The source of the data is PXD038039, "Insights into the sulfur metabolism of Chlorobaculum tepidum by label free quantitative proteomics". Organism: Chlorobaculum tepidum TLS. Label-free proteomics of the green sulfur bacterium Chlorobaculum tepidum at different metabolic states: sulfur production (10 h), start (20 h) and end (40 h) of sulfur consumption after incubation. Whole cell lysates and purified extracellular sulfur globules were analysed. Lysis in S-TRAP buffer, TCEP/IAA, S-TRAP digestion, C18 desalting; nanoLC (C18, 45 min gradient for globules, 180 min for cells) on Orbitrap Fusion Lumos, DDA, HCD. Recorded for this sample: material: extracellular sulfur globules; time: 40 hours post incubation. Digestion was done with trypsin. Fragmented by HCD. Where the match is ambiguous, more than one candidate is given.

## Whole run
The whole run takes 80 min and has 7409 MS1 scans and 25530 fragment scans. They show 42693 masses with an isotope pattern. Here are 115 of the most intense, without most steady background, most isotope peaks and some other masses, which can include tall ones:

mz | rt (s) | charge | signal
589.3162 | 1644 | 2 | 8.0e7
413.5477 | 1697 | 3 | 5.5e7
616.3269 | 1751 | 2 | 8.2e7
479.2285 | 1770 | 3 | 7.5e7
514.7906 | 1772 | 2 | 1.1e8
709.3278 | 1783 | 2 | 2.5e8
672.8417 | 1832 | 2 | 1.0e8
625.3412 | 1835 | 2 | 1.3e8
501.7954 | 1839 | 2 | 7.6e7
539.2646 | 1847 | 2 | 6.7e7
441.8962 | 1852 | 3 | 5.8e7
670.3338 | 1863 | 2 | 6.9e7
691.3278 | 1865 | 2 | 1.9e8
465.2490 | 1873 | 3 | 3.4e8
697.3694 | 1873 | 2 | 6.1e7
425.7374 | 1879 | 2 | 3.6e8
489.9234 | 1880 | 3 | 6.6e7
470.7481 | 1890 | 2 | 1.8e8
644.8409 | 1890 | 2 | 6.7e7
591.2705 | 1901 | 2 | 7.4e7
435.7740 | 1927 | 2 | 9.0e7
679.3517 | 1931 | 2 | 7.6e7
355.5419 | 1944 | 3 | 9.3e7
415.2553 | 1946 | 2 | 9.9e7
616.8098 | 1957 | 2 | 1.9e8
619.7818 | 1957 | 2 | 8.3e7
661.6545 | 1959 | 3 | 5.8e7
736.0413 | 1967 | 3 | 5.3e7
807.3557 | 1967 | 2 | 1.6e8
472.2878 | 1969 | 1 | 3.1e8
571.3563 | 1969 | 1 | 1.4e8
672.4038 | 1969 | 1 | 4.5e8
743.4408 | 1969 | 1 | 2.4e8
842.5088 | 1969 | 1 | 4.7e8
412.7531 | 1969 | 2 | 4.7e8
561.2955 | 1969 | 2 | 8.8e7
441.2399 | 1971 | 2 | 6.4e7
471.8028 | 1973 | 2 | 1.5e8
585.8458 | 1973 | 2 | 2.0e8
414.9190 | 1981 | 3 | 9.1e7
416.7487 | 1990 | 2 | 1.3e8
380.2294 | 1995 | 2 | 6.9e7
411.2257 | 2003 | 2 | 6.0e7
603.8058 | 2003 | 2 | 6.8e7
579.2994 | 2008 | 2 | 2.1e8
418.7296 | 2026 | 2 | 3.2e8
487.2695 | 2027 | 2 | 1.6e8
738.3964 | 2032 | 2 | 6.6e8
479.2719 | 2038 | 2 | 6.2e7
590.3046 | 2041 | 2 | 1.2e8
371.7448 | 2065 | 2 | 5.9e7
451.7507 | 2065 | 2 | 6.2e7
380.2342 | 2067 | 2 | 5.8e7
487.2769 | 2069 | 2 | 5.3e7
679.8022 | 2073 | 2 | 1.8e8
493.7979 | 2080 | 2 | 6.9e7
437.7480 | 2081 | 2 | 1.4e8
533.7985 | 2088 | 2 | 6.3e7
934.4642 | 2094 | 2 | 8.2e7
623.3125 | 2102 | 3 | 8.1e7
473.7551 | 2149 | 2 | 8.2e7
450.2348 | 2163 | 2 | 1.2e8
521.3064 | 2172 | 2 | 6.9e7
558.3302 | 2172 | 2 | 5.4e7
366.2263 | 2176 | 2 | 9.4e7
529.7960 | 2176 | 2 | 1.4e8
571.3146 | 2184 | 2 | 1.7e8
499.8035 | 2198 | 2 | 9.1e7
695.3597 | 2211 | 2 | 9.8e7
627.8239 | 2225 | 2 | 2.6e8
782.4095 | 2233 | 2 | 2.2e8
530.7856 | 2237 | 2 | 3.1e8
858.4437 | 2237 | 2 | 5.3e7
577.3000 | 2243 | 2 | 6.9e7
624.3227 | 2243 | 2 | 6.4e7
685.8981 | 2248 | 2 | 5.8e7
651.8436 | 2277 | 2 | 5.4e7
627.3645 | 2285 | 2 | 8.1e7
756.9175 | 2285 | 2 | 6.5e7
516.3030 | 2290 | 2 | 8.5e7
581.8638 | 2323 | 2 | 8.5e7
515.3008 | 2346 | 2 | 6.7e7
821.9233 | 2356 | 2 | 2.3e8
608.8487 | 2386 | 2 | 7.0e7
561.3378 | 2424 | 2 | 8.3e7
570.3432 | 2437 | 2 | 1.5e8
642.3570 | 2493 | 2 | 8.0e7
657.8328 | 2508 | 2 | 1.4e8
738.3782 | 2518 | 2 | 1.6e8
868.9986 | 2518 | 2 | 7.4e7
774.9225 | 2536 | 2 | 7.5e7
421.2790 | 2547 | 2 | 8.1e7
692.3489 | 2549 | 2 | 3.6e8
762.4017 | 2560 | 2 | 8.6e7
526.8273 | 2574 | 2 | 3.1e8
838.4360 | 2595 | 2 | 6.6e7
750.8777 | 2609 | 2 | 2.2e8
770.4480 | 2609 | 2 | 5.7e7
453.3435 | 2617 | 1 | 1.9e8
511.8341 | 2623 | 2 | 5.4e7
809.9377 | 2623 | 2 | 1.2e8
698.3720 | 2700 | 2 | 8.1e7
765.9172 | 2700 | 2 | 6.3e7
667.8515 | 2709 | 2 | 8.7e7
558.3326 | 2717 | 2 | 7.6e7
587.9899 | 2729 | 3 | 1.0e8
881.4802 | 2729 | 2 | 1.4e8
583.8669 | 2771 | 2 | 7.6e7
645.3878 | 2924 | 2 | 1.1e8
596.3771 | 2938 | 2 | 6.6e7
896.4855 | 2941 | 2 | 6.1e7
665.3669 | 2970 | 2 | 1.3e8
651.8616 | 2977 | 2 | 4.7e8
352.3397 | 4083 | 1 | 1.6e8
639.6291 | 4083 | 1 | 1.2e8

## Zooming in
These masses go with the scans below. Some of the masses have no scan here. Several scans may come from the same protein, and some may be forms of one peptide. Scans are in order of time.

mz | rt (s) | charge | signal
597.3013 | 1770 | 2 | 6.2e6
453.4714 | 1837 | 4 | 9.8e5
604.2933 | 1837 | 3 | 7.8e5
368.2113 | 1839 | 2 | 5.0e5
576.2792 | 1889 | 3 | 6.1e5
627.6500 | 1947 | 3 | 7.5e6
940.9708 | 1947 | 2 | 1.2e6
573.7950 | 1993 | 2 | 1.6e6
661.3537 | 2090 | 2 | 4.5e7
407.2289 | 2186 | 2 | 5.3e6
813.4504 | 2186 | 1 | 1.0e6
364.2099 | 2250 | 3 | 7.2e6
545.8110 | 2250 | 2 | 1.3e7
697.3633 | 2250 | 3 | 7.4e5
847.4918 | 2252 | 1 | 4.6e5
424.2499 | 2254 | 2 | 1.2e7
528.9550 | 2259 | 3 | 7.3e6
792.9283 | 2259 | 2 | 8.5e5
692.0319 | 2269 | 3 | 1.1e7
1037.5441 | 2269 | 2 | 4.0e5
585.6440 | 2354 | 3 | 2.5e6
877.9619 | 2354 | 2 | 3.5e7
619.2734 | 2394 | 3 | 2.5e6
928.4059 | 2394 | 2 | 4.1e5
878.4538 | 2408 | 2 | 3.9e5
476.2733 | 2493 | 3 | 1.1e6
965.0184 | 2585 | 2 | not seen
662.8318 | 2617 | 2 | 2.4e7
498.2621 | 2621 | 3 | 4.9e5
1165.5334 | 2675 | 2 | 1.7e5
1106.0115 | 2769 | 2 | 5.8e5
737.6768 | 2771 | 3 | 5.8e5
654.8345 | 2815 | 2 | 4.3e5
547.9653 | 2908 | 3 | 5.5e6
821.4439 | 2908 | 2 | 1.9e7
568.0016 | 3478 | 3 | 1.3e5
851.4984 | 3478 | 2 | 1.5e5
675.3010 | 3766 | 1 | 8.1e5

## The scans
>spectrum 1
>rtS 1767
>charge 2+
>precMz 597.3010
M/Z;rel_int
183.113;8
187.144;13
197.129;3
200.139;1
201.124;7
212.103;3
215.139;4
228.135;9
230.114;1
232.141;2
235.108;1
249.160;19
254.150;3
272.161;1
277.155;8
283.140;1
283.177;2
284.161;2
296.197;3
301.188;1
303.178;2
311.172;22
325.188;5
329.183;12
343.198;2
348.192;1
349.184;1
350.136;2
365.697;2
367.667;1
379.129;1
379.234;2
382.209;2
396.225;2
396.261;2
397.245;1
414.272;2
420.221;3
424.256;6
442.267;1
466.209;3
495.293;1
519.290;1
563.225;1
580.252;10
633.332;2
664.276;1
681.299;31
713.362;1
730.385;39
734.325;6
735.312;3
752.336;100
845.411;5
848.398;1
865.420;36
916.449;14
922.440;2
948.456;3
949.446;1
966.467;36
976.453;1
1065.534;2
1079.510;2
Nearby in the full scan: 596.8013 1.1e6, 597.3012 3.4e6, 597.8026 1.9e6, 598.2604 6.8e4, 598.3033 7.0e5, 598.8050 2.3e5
Marked peaks: 232.141 = y2; 303.178 = y3; 466.209 = y4; 580.252 = y5; 681.299 = y6; 752.336 = y7; 865.420 = y8; 966.467 = y9; 1065.534 = y10; 228.135 = b3; 329.183 = b4; 442.267 = b5; 563.225 = y5-NH3; 664.276 = y6-NH3; 734.325 = y7-H2O; 735.312 = y7-NH3; 367.667 = y7-H2O 2+; 848.398 = y8-NH3; 948.456 = y9-H2O; 949.446 = y9-NH3; 311.172 = b4-H2O; 424.256 = b5-H2O; 495.293 = b6-H2O; 200.139 = a3; 301.188 = a4; 414.272 = a5; 183.113 = internal-VT-H2O; 187.144 = internal-TI-CO; 197.129 = internal-TI-H2O; 201.124 = internal-VT; 215.139 = internal-TI; 254.150 = internal-AVT-H2O; 272.161 = internal-AVT; 379.129 = internal-TNM(diox)
Shortlist:
- GAVTIATNM(diox)AGR 0.90
From: Protein translocase subunit SecA (secA, Q8KD18)

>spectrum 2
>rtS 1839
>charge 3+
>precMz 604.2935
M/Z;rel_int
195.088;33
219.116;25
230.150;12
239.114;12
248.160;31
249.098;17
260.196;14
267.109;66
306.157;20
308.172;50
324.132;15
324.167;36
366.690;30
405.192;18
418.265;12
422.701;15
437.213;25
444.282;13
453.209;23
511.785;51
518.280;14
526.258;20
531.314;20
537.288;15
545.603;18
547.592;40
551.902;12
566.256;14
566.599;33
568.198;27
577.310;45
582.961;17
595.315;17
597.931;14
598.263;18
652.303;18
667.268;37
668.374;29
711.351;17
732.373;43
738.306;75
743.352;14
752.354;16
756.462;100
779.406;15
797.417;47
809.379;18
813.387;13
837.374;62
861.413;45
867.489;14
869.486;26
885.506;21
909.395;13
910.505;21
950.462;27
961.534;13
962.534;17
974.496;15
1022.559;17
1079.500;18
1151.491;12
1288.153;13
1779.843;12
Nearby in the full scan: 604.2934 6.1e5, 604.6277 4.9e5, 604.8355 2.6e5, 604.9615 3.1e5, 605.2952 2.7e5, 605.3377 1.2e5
Marked peaks: 248.160 = y2; 595.315 = y5; 732.373 = y6; 366.690 = y6 2+; 861.413 = y7; 974.496 = y8; 537.288 = y9 2+; 752.354 = y13 2+; 547.592 = y14 3+; 566.599 = y15 3+; 308.172 = b3; 437.213 = b4; 566.256 = b5; 738.306 = b7; 837.374 = b8; 950.462 = b9; 1079.500 = b10; 652.303 = b12 2+; 230.150 = y2-H2O; 444.282 = y4-CH4SO; 531.314 = y5-CH4SO; 577.310 = y5-H2O; 668.374 = y6-CH4SO; 797.417 = y7-CH4SO; 422.701 = y7-NH3 2+; 910.505 = y8-CH4SO; 743.352 = y13-H2O 2+; 809.379 = a8; 582.961 = precursor-CH4SO 3+; 324.132 = internal-GHE
Shortlist:
- LGHEEGDVIEHSM(ox)ITK 0.99
From: Protein translocase subunit SecA (secA, Q8KD18)

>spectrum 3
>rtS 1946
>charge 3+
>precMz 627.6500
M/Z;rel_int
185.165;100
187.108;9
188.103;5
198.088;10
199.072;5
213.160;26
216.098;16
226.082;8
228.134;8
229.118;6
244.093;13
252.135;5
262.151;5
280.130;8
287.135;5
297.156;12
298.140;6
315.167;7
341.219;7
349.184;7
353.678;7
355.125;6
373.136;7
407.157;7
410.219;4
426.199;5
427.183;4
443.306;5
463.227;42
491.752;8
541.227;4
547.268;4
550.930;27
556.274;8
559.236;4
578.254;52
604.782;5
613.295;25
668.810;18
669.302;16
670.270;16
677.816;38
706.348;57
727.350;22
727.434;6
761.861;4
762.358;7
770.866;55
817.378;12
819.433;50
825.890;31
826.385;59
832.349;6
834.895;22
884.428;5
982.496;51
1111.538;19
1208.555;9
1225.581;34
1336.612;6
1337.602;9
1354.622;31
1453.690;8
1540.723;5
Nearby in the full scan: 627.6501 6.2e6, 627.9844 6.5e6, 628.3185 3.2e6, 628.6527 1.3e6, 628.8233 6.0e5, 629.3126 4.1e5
Marked peaks: 262.151 = y2; 349.184 = y3; 463.227 = y4; 578.254 = y5; 706.348 = y6; 353.678 = y6 2+; 819.433 = y7; 410.219 = y7 2+; 982.496 = y8; 491.752 = y8 2+; 1111.538 = y9; 556.274 = y9 2+; 1225.581 = y10; 613.295 = y10 2+; 1354.622 = y11; 677.816 = y11 2+; 1453.690 = y12; 727.350 = y12 2+; 1540.723 = y13; 770.866 = y13 2+; 834.895 = y14 2+; 884.428 = y15 2+; 213.160 = b2; 341.219 = b3; 547.268 = y9-H2O 2+; 1208.555 = y10-NH3; 604.782 = y10-NH3 2+; 1336.612 = y11-H2O; 1337.602 = y11-NH3; 668.810 = y11-H2O 2+; 669.302 = y11-NH3 2+; 761.861 = y13-H2O 2+; 762.358 = y13-NH3 2+; 825.890 = y14-H2O 2+; 826.385 = y14-NH3 2+; 185.165 = a2; 187.108 = internal-SV; 188.103 = internal-QS-CO; 198.088 = internal-QS-H2O; 216.098 = internal-QS; 226.082 = internal-EN-H2O; 228.134 = internal-VQ; 229.118 = internal-VE; 244.093 = internal-EN; 297.156 = internal-VQS-H2O; 315.167 = internal-VQS; 355.125 = internal-ENE-H2O; 373.136 = internal-ENE; 407.157 = internal-NEY
Shortlist:
- LVQSVENEYLKDNSSR 0.99
From: Protein translocase subunit SecA (secA, Q8KD18)

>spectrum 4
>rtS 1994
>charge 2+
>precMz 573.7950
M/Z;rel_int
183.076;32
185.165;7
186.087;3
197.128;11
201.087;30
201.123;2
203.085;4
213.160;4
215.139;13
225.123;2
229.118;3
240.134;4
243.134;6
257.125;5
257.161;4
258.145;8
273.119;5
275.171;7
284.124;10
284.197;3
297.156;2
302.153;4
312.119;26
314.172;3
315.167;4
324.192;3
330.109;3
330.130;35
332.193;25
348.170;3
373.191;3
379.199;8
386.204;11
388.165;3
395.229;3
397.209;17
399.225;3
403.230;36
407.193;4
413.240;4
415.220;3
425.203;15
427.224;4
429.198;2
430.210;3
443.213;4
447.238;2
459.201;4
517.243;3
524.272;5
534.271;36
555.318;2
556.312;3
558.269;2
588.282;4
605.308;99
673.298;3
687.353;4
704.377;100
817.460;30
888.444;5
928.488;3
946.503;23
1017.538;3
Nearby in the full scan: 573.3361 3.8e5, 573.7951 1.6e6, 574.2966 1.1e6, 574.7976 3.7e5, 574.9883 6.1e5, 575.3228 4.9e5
Marked peaks: 275.171 = y2; 332.193 = y3; 403.230 = y4; 534.271 = y5; 605.308 = y6; 704.377 = y7; 817.460 = y8; 946.503 = y9; 1017.538 = y10; 201.087 = b2; 330.130 = b3; 443.213 = b4; 257.161 = y2-H2O; 258.145 = y2-NH3; 315.167 = y3-NH3; 386.204 = y4-NH3; 517.243 = y5-NH3; 588.282 = y6-NH3; 687.353 = y7-NH3; 928.488 = y9-H2O; 183.076 = b2-H2O; 312.119 = b3-H2O; 425.203 = b4-H2O; 524.272 = b5-H2O; 415.220 = a4; 185.165 = internal-IV-CO; 186.087 = internal-GQ; 203.085 = internal-AM; 213.160 = internal-IV; 215.139 = internal-EI-CO; 225.123 = internal-EI-H2O; 243.134 = internal-EI; 257.125 = internal-AGQ; 284.197 = internal-IVA; 302.153 = internal-VAM; 314.172 = internal-AEI; 373.191 = internal-VAMA; 388.165 = internal-MAGQ; 413.240 = internal-AEIV
Shortlist:
- EAEIVAMAGQK 0.99
From: Protein translocase subunit SecA (secA, Q8KD18)

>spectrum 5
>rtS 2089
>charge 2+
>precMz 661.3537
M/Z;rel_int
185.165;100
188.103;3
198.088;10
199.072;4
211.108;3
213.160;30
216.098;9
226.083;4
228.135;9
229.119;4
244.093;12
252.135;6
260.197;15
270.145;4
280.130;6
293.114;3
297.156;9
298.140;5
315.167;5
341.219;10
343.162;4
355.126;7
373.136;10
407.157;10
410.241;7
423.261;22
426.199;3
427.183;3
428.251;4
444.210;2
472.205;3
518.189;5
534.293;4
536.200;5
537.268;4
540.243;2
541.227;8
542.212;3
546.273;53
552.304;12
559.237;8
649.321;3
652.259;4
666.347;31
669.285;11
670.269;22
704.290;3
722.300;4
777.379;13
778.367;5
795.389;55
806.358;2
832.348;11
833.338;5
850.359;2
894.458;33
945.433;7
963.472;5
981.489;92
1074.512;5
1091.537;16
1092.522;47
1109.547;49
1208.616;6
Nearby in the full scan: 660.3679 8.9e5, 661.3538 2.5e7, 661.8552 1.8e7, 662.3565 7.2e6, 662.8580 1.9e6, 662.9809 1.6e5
Relative to scan 3, the neutral mass is about 559.24 Da lighter. Shared peaks include scan 3's b2 and b3. Moved by the same mass: scan 3's y7 to 260.197 (y2 here), y8 to 423.261 (y3 here), y9 to 552.304 (y4 here), y10 to 666.347 (y5 here), y11 to 795.389 (y6 here).
Marked peaks: 260.197 = y2; 423.261 = y3; 552.304 = y4; 666.347 = y5; 795.389 = y6; 894.458 = y7; 981.489 = y8; 1109.547 = y9; 1208.616 = y10; 213.160 = b2; 341.219 = b3; 428.251 = b4; 534.293 = y4-H2O; 649.321 = y5-NH3; 777.379 = y6-H2O; 778.367 = y6-NH3; 963.472 = y8-H2O; 1091.537 = y9-H2O; 1092.522 = y9-NH3; 546.273 = y9-H2O 2+; 410.241 = b4-H2O; 185.165 = a2; 188.103 = internal-QS-CO; 198.088 = internal-QS-H2O; 211.108 = internal-VE-H2O; 216.098 = internal-QS; 226.083 = internal-EN-H2O; 228.135 = internal-VQ; 229.119 = internal-VE; 244.093 = internal-EN; 293.114 = internal-EY; 297.156 = internal-VQS-H2O; 315.167 = internal-VQS; 343.162 = internal-VEN; 355.126 = internal-ENE-H2O; 373.136 = internal-ENE; 407.157 = internal-NEY; 444.210 = internal-QSVE; 472.205 = internal-VENE; 536.200 = internal-ENEY
Shortlist:
- LVQSVENEYLK 0.99
From: Protein translocase subunit SecA (secA, Q8KD18)

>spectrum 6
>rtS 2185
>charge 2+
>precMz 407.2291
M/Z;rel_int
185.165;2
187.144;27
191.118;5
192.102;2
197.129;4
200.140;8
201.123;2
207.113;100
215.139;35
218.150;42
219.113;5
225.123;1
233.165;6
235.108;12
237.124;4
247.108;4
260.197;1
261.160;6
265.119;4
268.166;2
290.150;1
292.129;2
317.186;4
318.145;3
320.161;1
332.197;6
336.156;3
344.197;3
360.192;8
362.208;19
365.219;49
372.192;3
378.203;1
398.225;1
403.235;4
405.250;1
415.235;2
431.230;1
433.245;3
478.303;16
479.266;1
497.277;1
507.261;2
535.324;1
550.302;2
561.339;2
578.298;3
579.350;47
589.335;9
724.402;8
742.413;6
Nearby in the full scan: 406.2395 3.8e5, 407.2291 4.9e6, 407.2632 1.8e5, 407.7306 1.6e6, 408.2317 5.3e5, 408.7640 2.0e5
Marked peaks: 218.150 = y2; 365.219 = y3; 478.303 = y4; 579.350 = y5; 742.413 = y6; 235.108 = b2; 336.156 = b3; 200.140 = y2-H2O; 201.123 = y2-NH3; 561.339 = y5-H2O; 724.402 = y6-H2O; 318.145 = b3-H2O; 431.230 = b4-H2O; 578.298 = b5-H2O; 207.113 = a2; 398.225 = precursor-H2O 2+; 187.144 = internal-TL-CO; 191.118 = internal-FA-CO; 197.129 = internal-TL-H2O; 215.139 = internal-TL; 219.113 = internal-FA; 233.165 = internal-LF-CO; 237.124 = internal-YT-CO; 247.108 = internal-YT-H2O; 261.160 = internal-LF; 265.119 = internal-YT; 332.197 = internal-LFA; 344.197 = internal-TLF-H2O; 360.192 = internal-YTL-H2O; 362.208 = internal-TLF; 378.203 = internal-YTL; 433.245 = internal-TLFA
Shortlist:
- AYTLFAK 0.99
From: Protein translocase subunit SecA (secA, Q8KD18)

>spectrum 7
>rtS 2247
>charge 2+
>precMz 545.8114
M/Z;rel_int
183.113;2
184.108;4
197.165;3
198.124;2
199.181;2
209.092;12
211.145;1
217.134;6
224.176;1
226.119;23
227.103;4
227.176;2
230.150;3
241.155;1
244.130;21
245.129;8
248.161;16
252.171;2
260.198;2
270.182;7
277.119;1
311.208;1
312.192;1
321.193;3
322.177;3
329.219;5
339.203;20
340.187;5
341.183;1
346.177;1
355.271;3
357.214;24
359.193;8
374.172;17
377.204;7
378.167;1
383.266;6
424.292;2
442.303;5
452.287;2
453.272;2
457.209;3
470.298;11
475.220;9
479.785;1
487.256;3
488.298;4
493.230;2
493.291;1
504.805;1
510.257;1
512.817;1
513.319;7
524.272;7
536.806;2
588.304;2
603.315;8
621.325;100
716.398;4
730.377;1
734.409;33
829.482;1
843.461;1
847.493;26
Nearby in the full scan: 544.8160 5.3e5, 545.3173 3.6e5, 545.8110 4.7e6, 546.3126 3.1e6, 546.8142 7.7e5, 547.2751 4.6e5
Marked peaks: 248.161 = y2; 377.204 = y3; 524.272 = y4; 621.325 = y5; 734.409 = y6; 847.493 = y7; 488.298 = y8 2+; 244.130 = b2; 357.214 = b3; 470.298 = b4; 843.461 = b7; 230.150 = y2-H2O; 359.193 = y3-H2O; 603.315 = y5-H2O; 716.398 = y6-H2O; 829.482 = y7-H2O; 479.785 = y8-NH3 2+; 226.119 = b2-H2O; 227.103 = b2-NH3; 339.203 = b3-H2O; 340.187 = b3-NH3; 452.287 = b4-H2O; 453.272 = b4-NH3; 329.219 = a3; 442.303 = a4; 536.806 = precursor-H2O 2+; 199.181 = internal-LI-CO; 211.145 = internal-IP; 217.134 = internal-PF-CO; 227.176 = internal-LI; 245.129 = internal-PF; 277.119 = internal-FE; 355.271 = internal-KLI; 374.172 = internal-PFE; 378.167 = internal-FET; 475.220 = internal-PFET; 487.256 = internal-IPFE
Shortlist:
- DKLIPFETK 0.99
From: Protein translocase subunit SecA (secA, Q8KD18)

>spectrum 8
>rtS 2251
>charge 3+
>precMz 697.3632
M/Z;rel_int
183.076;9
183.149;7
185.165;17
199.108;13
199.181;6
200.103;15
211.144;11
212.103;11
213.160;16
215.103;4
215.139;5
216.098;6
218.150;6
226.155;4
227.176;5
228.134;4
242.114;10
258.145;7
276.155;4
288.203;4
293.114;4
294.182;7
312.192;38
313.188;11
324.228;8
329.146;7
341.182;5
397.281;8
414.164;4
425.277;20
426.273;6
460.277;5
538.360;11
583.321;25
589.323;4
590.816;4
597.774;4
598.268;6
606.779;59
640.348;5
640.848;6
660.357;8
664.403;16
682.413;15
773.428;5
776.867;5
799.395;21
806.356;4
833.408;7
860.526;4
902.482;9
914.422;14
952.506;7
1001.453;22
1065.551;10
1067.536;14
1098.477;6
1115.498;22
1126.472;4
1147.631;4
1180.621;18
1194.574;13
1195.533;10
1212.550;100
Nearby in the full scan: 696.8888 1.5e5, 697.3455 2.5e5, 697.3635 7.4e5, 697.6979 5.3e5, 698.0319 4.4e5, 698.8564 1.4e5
Marked peaks: none made
Shortlist: unknown

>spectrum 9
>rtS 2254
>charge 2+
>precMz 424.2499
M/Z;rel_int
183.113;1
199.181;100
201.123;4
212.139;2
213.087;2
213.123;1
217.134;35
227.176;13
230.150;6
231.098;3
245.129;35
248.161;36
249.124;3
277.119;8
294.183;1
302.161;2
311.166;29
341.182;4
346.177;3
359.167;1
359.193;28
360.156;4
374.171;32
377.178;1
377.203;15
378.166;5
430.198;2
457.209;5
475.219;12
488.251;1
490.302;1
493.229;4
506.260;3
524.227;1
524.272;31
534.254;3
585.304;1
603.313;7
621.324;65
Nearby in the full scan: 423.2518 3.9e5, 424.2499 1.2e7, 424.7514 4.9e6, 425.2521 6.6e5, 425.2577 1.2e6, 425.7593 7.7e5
Against scan 7, the neutral mass is about 243.12 Da lighter. Recurring here: that scan's y2, y3, y4 and y5. Shifted by that mass: scan 7's b4 to 227.176 (b2 here).
Marked peaks: 248.161 = y2; 377.203 = y3; 524.272 = y4; 621.324 = y5; 311.166 = y5 2+; 227.176 = b2; 230.150 = y2-H2O; 359.193 = y3-H2O; 506.260 = y4-H2O; 603.313 = y5-H2O; 302.161 = y5-H2O 2+; 199.181 = a2; 213.087 = internal-ET-H2O; 217.134 = internal-PF-CO; 231.098 = internal-ET; 245.129 = internal-PF; 249.124 = internal-FE-CO; 277.119 = internal-FE; 360.156 = internal-FET-H2O; 374.171 = internal-PFE; 378.166 = internal-FET; 475.219 = internal-PFET
Shortlist:
- LIPFETK 0.95
From: Protein translocase subunit SecA (secA, Q8KD18)

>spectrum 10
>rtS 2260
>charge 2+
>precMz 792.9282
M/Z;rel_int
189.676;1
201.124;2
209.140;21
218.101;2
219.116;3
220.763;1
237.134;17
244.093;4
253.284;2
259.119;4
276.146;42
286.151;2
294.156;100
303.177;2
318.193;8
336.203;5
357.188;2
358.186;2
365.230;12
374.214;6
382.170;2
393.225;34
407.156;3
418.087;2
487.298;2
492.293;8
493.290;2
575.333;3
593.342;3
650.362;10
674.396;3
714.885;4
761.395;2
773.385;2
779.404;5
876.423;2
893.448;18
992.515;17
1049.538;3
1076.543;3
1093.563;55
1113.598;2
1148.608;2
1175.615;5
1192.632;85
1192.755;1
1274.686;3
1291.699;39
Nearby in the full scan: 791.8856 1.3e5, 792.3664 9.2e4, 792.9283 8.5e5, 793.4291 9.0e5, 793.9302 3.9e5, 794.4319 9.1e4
Marked peaks: 303.177 = y2; 374.214 = y3; 487.298 = y4; 650.362 = y5; 779.404 = y6; 893.448 = y7; 992.515 = y8; 1093.563 = y9; 1192.632 = y10; 1291.699 = y11; 714.885 = y12 2+; 294.156 = b3; 393.225 = b4; 492.293 = b5; 593.342 = b6; 286.151 = y2-NH3; 357.188 = y3-NH3; 761.395 = y6-H2O; 876.423 = y7-NH3; 1076.543 = y9-NH3; 1175.615 = y10-NH3; 276.146 = b3-H2O; 575.333 = b6-H2O; 674.396 = b7-H2O; 365.230 = a4; 201.124 = internal-VT; 209.140 = internal-VH-CO; 237.134 = internal-VH; 244.093 = internal-NE; 336.203 = internal-VHV; 407.156 = internal-NEY
Shortlist:
- GVHVVTVNEYLAQR 0.99
From: Protein translocase subunit SecA (secA, Q8KD18)

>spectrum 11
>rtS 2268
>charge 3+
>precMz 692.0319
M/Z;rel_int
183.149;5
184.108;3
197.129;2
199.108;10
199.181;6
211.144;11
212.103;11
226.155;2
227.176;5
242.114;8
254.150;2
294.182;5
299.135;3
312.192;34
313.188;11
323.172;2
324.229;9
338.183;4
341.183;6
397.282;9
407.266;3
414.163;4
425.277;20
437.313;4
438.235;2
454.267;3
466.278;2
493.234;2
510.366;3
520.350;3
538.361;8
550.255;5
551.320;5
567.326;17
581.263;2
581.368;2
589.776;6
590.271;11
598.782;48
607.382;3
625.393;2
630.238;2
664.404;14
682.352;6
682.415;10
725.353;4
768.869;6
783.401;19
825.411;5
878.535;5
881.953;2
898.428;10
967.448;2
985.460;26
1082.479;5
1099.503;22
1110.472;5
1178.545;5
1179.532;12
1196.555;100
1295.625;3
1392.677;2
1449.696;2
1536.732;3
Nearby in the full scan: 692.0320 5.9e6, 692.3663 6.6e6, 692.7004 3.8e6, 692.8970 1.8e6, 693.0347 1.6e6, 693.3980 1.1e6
Marked peaks: 338.183 = y2; 466.278 = y3; 567.326 = y4; 682.352 = y5; 783.401 = y6; 898.428 = y7; 985.460 = y8; 493.234 = y8 2+; 1099.503 = y9; 550.255 = y9 2+; 1196.555 = y10; 598.782 = y10 2+; 1295.625 = y11; 1392.677 = y12; 1449.696 = y13; 725.353 = y13 2+; 1536.732 = y14; 768.869 = y14 2+; 825.411 = y15 2+; 881.953 = y16 2+; 199.108 = b2; 312.192 = b3; 425.277 = b4; 538.361 = b5; 625.393 = b6; 682.415 = b7; 878.535 = b9; 967.448 = y8-H2O; 1082.479 = y9-NH3; 1178.545 = y10-H2O; 1179.532 = y10-NH3; 589.776 = y10-H2O 2+; 590.271 = y10-NH3 2+; 294.182 = b3-H2O; 407.266 = b4-H2O; 520.350 = b5-H2O; 607.382 = b6-H2O; 664.404 = b7-H2O; 397.282 = a4; 510.366 = a5; 183.149 = internal-PL-CO; 184.108 = internal-PN-CO; 197.129 = internal-PV; 199.181 = internal-LI-CO; 211.144 = internal-PL; 212.103 = internal-PN; 227.176 = internal-LI; 242.114 = internal-SGP; 254.150 = internal-GPV; 299.135 = internal-PNS; 324.229 = internal-PLI; 341.183 = internal-SGPV; 414.163 = internal-PNSD; 437.313 = internal-PLII; 581.368 = internal-PLIISG; 630.238 = internal-PNSDTD
Shortlist:
- TPLIISGPVPNSDTDTKYR 0.99
From: Protein translocase subunit SecA (secA, Q8KD18)

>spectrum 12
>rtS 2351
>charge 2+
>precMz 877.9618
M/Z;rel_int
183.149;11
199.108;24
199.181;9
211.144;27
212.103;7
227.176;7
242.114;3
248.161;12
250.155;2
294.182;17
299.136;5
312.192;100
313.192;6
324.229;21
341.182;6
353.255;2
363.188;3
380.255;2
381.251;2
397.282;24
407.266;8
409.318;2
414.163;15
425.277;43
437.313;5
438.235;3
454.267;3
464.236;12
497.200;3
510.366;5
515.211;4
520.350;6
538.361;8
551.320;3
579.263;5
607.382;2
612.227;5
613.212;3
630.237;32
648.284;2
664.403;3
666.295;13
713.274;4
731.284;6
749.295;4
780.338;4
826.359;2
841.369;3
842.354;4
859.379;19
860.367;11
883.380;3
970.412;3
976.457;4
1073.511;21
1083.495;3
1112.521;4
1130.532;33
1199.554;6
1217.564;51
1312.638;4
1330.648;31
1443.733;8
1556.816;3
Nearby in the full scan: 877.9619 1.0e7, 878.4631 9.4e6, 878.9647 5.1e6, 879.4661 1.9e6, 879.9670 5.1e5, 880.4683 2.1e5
Relative to scan 11, the neutral mass is about 319.16 Da lighter. Shared peaks include scan 11's b2, b3, b4 and b5. Shifted by that mass: that scan's y4 to 248.161 (y2 here), y5 to 363.188 (y3 here), y6 to 464.236 (y4 here), y7 to 579.263 (y5 here), y8 to 666.295 (y6 here).
Marked peaks: 248.161 = y2; 363.188 = y3; 464.236 = y4; 579.263 = y5; 666.295 = y6; 780.338 = y7; 976.457 = y9; 1073.511 = y10; 1130.532 = y11; 1217.564 = y12; 1330.648 = y13; 1443.733 = y14; 1556.816 = y15; 199.108 = b2; 312.192 = b3; 425.277 = b4; 538.361 = b5; 648.284 = y6-H2O; 859.379 = y8-H2O; 860.367 = y8-NH3; 1112.521 = y11-H2O; 1199.554 = y12-H2O; 1312.638 = y13-H2O; 294.182 = b3-H2O; 407.266 = b4-H2O; 520.350 = b5-H2O; 607.382 = b6-H2O; 664.403 = b7-H2O; 397.282 = a4; 510.366 = a5; 183.149 = internal-PL-CO; 199.181 = internal-LI-CO; 211.144 = internal-PL; 212.103 = internal-PN; 227.176 = internal-LI; 242.114 = internal-SGP; 299.136 = internal-PNS; 324.229 = internal-PLI; 341.182 = internal-SGPV; 414.163 = internal-PNSD; 437.313 = internal-PLII; 515.211 = internal-PNSDT; 630.237 = internal-PNSDTD
Shortlist:
- TPLIISGPVPNSDTDTK 0.99
From: Protein translocase subunit SecA (secA, Q8KD18)

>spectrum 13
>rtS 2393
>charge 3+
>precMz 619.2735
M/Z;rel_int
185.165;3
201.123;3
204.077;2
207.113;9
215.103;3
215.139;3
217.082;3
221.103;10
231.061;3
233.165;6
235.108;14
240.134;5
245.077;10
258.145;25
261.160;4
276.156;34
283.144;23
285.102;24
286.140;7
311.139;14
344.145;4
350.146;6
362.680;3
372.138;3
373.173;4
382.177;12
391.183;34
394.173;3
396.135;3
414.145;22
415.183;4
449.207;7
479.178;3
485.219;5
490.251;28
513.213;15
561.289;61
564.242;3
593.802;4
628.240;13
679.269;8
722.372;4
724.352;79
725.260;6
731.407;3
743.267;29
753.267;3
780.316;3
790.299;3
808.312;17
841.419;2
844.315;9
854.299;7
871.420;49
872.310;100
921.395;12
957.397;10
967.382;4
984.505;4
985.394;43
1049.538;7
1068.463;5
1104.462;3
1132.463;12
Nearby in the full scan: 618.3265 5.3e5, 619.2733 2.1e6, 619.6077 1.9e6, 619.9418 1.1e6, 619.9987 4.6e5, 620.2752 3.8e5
Marked peaks: 276.156 = y2; 391.183 = y3; 490.251 = y4; 561.289 = y5; 724.352 = y6; 362.680 = y6 2+; 871.420 = y7; 984.505 = y8; 285.102 = b2; 414.145 = b3; 513.213 = b4; 628.240 = b5; 743.267 = b6; 372.138 = b6 2+; 872.310 = b7; 985.394 = b8; 1132.463 = b9; 258.145 = y2-H2O; 373.173 = y3-H2O; 221.103 = b2-CH4SO; 350.146 = b3-CH4SO; 396.135 = b3-H2O; 564.242 = b5-CH4SO; 679.269 = b6-CH4SO; 725.260 = b6-H2O; 808.312 = b7-CH4SO; 854.299 = b7-H2O; 921.395 = b8-CH4SO; 967.382 = b8-H2O; 1068.463 = b9-CH4SO; 485.219 = a4; 844.315 = a7; 957.397 = a8; 1104.462 = a9; 207.113 = internal-YA-CO; 215.103 = internal-VD; 217.082 = internal-DE-CO; 231.061 = internal-DD; 233.165 = internal-LF-CO; 235.108 = internal-YA; 245.077 = internal-DE; 261.160 = internal-LF; 283.144 = internal-FY-CO; 286.140 = internal-AVD; 311.139 = internal-FY; 344.145 = internal-EVD; 382.177 = internal-FYA; 415.183 = internal-AVDE; 449.207 = internal-YAVD
Shortlist:
- M(ox)HEVDDELFYAVDEK 0.99
From: Protein translocase subunit SecA (secA, Q8KD18)

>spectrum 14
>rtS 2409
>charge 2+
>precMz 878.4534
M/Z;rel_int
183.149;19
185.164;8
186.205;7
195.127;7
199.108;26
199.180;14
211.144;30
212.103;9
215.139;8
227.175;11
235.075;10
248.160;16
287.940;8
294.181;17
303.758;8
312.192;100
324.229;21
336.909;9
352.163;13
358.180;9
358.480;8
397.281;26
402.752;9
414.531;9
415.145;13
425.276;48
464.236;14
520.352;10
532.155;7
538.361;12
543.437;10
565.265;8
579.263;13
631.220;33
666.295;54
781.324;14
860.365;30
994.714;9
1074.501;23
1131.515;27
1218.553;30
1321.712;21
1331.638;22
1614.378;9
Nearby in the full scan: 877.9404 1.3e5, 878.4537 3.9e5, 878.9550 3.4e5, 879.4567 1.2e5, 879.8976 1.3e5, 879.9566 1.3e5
Relative to scan 12, this peptide measures about 0.98 Da heavier. Shared peaks include scan 12's b2, b3, b4, b5, y2, y4, y5 and y6. Moved by the same mass: that scan's y7 to 781.324, y10 to 1074.501, y11 to 1131.515, y12 to 1218.553, y13 to 1331.638.
Marked peaks: 248.160 = y2; 464.236 = y4; 579.263 = y5; 666.295 = y6; 781.324 = y7; 1074.501 = y10; 1131.515 = y11; 1218.553 = y12; 1331.638 = y13; 199.108 = b2; 312.192 = b3; 425.276 = b4; 538.361 = b5; 860.365 = y8-H2O; 294.181 = b3-H2O; 520.352 = b5-H2O; 397.281 = a4; 183.149 = internal-PL-CO; 199.180 = internal-LI-CO; 211.144 = internal-PL; 227.175 = internal-LI; 324.229 = internal-PLI; 415.145 = internal-PN(deam)SD; 631.220 = internal-PN(deam)SDTD
Shortlist:
- TPLIISGPVPN(deam)SDTDTK 0.98
From: Protein translocase subunit SecA (secA, Q8KD18)

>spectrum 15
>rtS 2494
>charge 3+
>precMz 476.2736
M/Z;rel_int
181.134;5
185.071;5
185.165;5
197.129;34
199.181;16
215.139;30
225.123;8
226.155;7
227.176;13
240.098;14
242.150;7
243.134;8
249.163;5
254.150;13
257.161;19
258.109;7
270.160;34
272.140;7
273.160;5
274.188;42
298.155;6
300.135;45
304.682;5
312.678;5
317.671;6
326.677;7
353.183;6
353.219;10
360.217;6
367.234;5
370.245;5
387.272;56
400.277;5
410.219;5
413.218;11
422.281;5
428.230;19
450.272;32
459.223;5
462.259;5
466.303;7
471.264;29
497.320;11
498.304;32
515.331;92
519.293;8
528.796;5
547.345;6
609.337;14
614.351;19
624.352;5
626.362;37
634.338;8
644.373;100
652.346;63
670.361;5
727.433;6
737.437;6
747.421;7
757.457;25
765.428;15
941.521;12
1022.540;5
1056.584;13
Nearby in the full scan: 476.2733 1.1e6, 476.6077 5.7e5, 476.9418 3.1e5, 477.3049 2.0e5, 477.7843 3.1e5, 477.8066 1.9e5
Marked peaks: 274.188 = y2; 387.272 = y3; 515.331 = y4; 644.373 = y5; 757.457 = y6; 1056.584 = y8; 528.796 = y8 2+; 243.134 = b2; 670.361 = b5; 257.161 = y2-NH3; 370.245 = y3-NH3; 497.320 = y4-H2O; 498.304 = y4-NH3; 626.362 = y5-H2O; 941.521 = y7-H2O; 471.264 = y7-H2O 2+; 225.123 = b2-H2O; 353.219 = b3-H2O; 450.272 = b4-H2O; 652.346 = b5-H2O; 326.677 = b5-H2O 2+; 765.428 = b6-H2O; 1022.540 = b8-H2O; 215.139 = a2; 226.155 = internal-KP; 240.098 = internal-EQ-H2O; 242.150 = internal-QL; 258.109 = internal-EQ; 272.140 = internal-PW(ox)-CO; 300.135 = internal-PW(ox); 413.218 = internal-PW(ox)I; 428.230 = internal-KPW(ox)
Shortlist:
- EIKPW(ox)IEQLVR 0.75
- something unlisted 0.25
From: Protein translocase subunit SecA (secA, Q8KD18), if the peptide is right

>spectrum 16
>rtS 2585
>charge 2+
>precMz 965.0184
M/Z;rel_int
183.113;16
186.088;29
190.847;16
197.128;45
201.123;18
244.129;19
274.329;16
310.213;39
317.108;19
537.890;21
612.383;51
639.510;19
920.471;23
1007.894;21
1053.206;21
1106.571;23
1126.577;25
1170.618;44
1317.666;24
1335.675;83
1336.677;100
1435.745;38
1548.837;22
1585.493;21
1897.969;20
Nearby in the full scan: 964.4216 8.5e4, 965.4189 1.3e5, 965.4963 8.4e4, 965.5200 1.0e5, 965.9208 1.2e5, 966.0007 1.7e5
Marked peaks: 920.471 = y8; 1106.571 = y10; 1335.675 = y13; 186.088 = b2; 1317.666 = y13-H2O; 1435.745 = b15-H2O; 310.213 = internal-PVL; 1336.677 = y13 iso1
Shortlist:
- GQPVLVGTASVEVSETLSR 0.60
- something unlisted 0.40
From: Protein translocase subunit SecA (secA, Q8KD18), if the peptide is right

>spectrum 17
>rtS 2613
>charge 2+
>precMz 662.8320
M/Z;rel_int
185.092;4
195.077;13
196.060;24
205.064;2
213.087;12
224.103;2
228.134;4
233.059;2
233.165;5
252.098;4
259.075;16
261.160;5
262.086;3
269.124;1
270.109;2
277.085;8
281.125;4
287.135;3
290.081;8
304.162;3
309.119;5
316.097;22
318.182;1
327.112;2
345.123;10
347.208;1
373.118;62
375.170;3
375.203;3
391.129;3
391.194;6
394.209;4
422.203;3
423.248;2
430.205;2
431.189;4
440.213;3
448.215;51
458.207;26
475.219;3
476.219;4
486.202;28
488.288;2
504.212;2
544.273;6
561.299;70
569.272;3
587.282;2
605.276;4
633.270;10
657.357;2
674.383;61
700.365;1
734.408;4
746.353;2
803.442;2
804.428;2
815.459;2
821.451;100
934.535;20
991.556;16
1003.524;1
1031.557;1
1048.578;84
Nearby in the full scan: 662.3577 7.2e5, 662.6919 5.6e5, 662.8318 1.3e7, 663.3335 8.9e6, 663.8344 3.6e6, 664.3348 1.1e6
Marked peaks: 304.162 = y2; 391.194 = y3; 448.215 = y4; 561.299 = y5; 674.383 = y6; 821.451 = y7; 934.535 = y8; 991.556 = y9; 1048.578 = y10; 277.085 = b2; 391.129 = b4; 504.212 = b5; 287.135 = y2-NH3; 430.205 = y4-H2O; 431.189 = y4-NH3; 544.273 = y5-NH3; 657.357 = y6-NH3; 803.442 = y7-H2O; 804.428 = y7-NH3; 1031.557 = y10-NH3; 213.087 = b2-CH4SO; 259.075 = b2-H2O; 270.109 = b3-CH4SO; 316.097 = b3-H2O; 373.118 = b4-H2O; 440.213 = b5-CH4SO; 486.202 = b5-H2O; 587.282 = b6-CH4SO; 633.270 = b6-H2O; 700.365 = b7-CH4SO; 746.353 = b7-H2O; 476.219 = a5; 205.064 = internal-M(ox)G; 228.134 = internal-GGL; 233.165 = internal-LF-CO; 261.160 = internal-LF; 262.086 = internal-M(ox)GG; 318.182 = internal-GLF; 375.170 = internal-M(ox)GGL; 375.203 = internal-GGLF
Shortlist:
- EM(ox)GGLFILGSER 0.99
From: Protein translocase subunit SecA (secA, Q8KD18)

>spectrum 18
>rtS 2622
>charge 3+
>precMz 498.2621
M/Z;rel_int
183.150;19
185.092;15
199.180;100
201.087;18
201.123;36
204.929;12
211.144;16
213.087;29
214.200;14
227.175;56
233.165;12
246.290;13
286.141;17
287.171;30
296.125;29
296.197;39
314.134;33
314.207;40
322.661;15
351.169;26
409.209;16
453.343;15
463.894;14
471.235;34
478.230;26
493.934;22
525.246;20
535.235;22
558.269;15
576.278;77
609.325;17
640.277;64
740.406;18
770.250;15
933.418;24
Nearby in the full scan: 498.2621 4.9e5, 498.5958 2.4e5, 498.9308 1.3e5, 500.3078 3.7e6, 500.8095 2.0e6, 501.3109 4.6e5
Marked peaks: none made
Shortlist: unknown

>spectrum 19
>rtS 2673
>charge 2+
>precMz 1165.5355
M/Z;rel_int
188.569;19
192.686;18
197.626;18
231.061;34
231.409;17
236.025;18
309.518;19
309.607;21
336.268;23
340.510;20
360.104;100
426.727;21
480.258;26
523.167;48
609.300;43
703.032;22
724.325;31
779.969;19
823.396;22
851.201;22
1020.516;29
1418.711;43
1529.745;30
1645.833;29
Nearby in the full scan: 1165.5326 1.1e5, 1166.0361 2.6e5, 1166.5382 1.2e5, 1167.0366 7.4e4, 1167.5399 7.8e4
Marked peaks: 480.258 = y4; 609.300 = y5; 724.325 = y6; 823.396 = y7; 231.061 = b2; 360.104 = b3; 523.167 = b4
Shortlist:
- DDEYVVQNGQVM(ox)IVDEFTGR 0.90
From: Protein translocase subunit SecA (secA, Q8KD18)

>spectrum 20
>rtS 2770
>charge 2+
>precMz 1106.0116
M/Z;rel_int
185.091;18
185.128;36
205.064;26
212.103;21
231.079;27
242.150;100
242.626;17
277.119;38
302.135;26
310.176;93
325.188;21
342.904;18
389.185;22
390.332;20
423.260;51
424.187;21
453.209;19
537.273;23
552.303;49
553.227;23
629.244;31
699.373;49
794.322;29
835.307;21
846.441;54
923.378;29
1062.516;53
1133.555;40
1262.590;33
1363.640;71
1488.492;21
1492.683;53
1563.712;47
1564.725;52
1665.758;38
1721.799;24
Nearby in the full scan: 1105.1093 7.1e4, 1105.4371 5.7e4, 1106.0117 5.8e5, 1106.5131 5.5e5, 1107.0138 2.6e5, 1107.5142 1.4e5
Marked peaks: 310.176 = y2; 423.260 = y3; 552.303 = y4; 699.373 = y5; 846.441 = y6; 1062.516 = y8; 1133.555 = y9; 1262.590 = y10; 1363.640 = y11; 1492.683 = y12; 1563.712 = y13; 1721.799 = y15; 185.128 = b2; 242.150 = b3; 389.185 = b4; 325.188 = b4-CH4SO; 205.064 = internal-GM(ox); 277.119 = internal-EF; 302.135 = internal-TAE; 424.187 = internal-EFF; 537.273 = internal-FFEI; 553.227 = internal-EFFE; 1564.725 = y13 iso1
Shortlist:
- LAGM(ox)TGTAETEASEFFEIYK 0.99
From: Protein translocase subunit SecA (secA, Q8KD18)

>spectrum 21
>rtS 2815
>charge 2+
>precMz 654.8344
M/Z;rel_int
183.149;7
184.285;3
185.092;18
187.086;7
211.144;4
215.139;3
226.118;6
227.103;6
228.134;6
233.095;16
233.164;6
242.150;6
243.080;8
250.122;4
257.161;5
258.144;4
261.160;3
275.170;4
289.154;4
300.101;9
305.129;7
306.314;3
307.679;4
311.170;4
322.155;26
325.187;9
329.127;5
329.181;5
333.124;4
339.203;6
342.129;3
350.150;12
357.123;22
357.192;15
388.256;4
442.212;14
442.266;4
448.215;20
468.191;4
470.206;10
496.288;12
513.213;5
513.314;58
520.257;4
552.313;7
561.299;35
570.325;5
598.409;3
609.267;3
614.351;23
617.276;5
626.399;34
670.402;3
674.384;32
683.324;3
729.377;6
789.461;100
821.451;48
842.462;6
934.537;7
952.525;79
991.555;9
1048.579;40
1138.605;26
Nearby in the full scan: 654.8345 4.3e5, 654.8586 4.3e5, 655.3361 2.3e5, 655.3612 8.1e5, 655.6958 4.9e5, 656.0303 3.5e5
Compared with scan 17, this peptide measures about 16.00 Da lighter. The peaks in common include scan 17's y4, y5, y6, y7, y8, y9 and y10.
Marked peaks: 448.215 = y4; 561.299 = y5; 674.384 = y6; 821.451 = y7; 934.537 = y8; 991.555 = y9; 496.288 = y9 2+; 1048.579 = y10; 329.181 = y6-NH3 2+; 243.080 = b2-H2O; 300.101 = b3-H2O; 357.123 = b4-H2O; 470.206 = b5-H2O; 617.276 = b6-H2O; 233.095 = a2; 228.134 = internal-GGL; 258.144 = internal-LGS
Shortlist:
- EMGGLFILGSER 0.99
From: Protein translocase subunit SecA (secA, Q8KD18)

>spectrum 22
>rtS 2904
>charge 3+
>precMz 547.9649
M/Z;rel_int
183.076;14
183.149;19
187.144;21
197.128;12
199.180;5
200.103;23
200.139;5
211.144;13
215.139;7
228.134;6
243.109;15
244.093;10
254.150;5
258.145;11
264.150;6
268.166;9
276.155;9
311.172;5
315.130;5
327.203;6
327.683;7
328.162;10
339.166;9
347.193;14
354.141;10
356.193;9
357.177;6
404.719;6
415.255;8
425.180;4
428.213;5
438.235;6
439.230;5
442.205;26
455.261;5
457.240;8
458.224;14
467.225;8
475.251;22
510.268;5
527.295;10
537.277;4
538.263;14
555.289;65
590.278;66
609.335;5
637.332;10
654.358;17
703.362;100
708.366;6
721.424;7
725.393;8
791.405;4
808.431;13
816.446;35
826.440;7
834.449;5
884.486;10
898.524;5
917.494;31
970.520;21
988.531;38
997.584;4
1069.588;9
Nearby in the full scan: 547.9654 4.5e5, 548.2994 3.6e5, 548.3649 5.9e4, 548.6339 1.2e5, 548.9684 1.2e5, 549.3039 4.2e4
Marked peaks: 276.155 = y2; 347.193 = y3; 475.251 = y4; 590.278 = y5; 703.362 = y6; 816.446 = y7; 917.494 = y8; 988.531 = y9; 200.103 = b2; 328.162 = b3; 442.205 = b4; 555.289 = b5; 654.358 = b6; 725.393 = b7; 826.440 = b8; 258.145 = y2-H2O; 457.240 = y4-H2O; 458.224 = y4-NH3; 970.520 = y9-H2O; 1069.588 = y10-H2O; 183.076 = b2-NH3; 425.180 = b4-NH3; 537.277 = b5-H2O; 538.263 = b5-NH3; 637.332 = b6-NH3; 708.366 = b7-NH3; 808.431 = b8-H2O; 527.295 = a5; 187.144 = internal-TL-CO; 197.128 = internal-TL-H2O; 200.139 = internal-NL-CO; 215.139 = internal-TL; 228.134 = internal-NL; 243.109 = internal-QN; 244.093 = internal-DQ; 315.130 = internal-DQA; 327.203 = internal-NLV; 356.193 = internal-QNL; 357.177 = internal-LDQ; 428.213 = internal-LDQA; 455.261 = internal-QNLV
Shortlist:
- AQQNLVATLLDQAEK 0.99
From: Protein translocase subunit SecA (secA, Q8KD18)

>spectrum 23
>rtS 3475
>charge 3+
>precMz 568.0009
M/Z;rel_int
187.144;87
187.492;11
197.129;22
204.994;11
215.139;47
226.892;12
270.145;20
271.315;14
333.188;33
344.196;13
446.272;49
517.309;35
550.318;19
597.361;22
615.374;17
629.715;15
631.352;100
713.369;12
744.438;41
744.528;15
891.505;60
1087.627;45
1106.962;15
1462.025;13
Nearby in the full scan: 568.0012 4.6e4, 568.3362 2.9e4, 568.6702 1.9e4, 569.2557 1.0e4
Marked peaks: 333.188 = y3; 446.272 = y4; 517.309 = y5; 631.352 = y6; 744.438 = y7; 891.505 = y8; 1087.627 = y10; 215.139 = b2; 615.374 = b6; 197.129 = b2-H2O; 597.361 = b6-H2O; 187.144 = a2; 344.196 = internal-PVF
Shortlist:
- TLVSTLPVFLNALTGR 0.99
From: Protein translocase subunit SecA (secA, Q8KD18)

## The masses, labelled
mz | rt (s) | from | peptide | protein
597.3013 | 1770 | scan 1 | GAVTIATNM(diox)AGR | secA
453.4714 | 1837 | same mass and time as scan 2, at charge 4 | LGHEEGDVIEHSM(ox)ITK | secA
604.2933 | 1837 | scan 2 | LGHEEGDVIEHSM(ox)ITK | secA
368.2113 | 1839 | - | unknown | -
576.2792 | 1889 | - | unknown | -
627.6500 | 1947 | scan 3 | LVQSVENEYLKDNSSR | secA
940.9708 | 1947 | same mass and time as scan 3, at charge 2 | LVQSVENEYLKDNSSR | secA
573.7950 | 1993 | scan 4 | EAEIVAMAGQK | secA
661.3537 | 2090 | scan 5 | LVQSVENEYLK | secA
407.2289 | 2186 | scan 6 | AYTLFAK | secA
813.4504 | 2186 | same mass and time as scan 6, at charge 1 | AYTLFAK | secA
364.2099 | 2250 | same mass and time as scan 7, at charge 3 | DKLIPFETK | secA
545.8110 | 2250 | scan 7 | DKLIPFETK | secA
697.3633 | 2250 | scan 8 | unknown | -
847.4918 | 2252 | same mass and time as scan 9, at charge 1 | LIPFETK | secA
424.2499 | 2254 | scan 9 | LIPFETK | secA
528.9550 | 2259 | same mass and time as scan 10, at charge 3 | GVHVVTVNEYLAQR | secA
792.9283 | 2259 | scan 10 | GVHVVTVNEYLAQR | secA
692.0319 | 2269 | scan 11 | TPLIISGPVPNSDTDTKYR | secA
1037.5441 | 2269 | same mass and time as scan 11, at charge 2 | TPLIISGPVPNSDTDTKYR | secA
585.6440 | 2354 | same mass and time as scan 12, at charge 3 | TPLIISGPVPNSDTDTK | secA
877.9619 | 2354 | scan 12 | TPLIISGPVPNSDTDTK | secA
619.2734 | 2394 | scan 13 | M(ox)HEVDDELFYAVDEK | secA
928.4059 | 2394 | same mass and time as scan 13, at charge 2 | M(ox)HEVDDELFYAVDEK | secA
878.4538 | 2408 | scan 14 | TPLIISGPVPN(deam)SDTDTK | secA
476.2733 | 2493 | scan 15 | EIKPW(ox)IEQLVR (uncertain) | secA, if the peptide is right
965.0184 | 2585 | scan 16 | GQPVLVGTASVEVSETLSR (uncertain) | secA, if the peptide is right
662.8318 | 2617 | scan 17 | EM(ox)GGLFILGSER | secA
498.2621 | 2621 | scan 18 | unknown | -
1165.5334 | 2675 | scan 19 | DDEYVVQNGQVM(ox)IVDEFTGR | secA
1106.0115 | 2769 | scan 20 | LAGM(ox)TGTAETEASEFFEIYK | secA
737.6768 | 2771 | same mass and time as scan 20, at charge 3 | LAGM(ox)TGTAETEASEFFEIYK | secA
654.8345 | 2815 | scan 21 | EMGGLFILGSER | secA
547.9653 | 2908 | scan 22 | AQQNLVATLLDQAEK | secA
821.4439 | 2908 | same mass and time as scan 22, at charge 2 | AQQNLVATLLDQAEK | secA
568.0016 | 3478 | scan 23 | TLVSTLPVFLNALTGR | secA
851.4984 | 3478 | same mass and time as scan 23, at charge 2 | TLVSTLPVFLNALTGR | secA
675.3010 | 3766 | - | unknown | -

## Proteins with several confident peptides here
- Scans 1, 2, 3, 4, 5, 6, 7, 9, 10, 11, 12, 13, 14, 17, 19, 20, 21, 22 and 23: 17 peptides of Protein translocase subunit SecA (secA, Q8KD18). These scans cover residues 55-63, 165-194, 277-295, 307-321, 361-391, 466-492, 537-556, 637-659, 671-682 and 731-746 of its 1031 residues. Scans 15 and 16 may belong here too.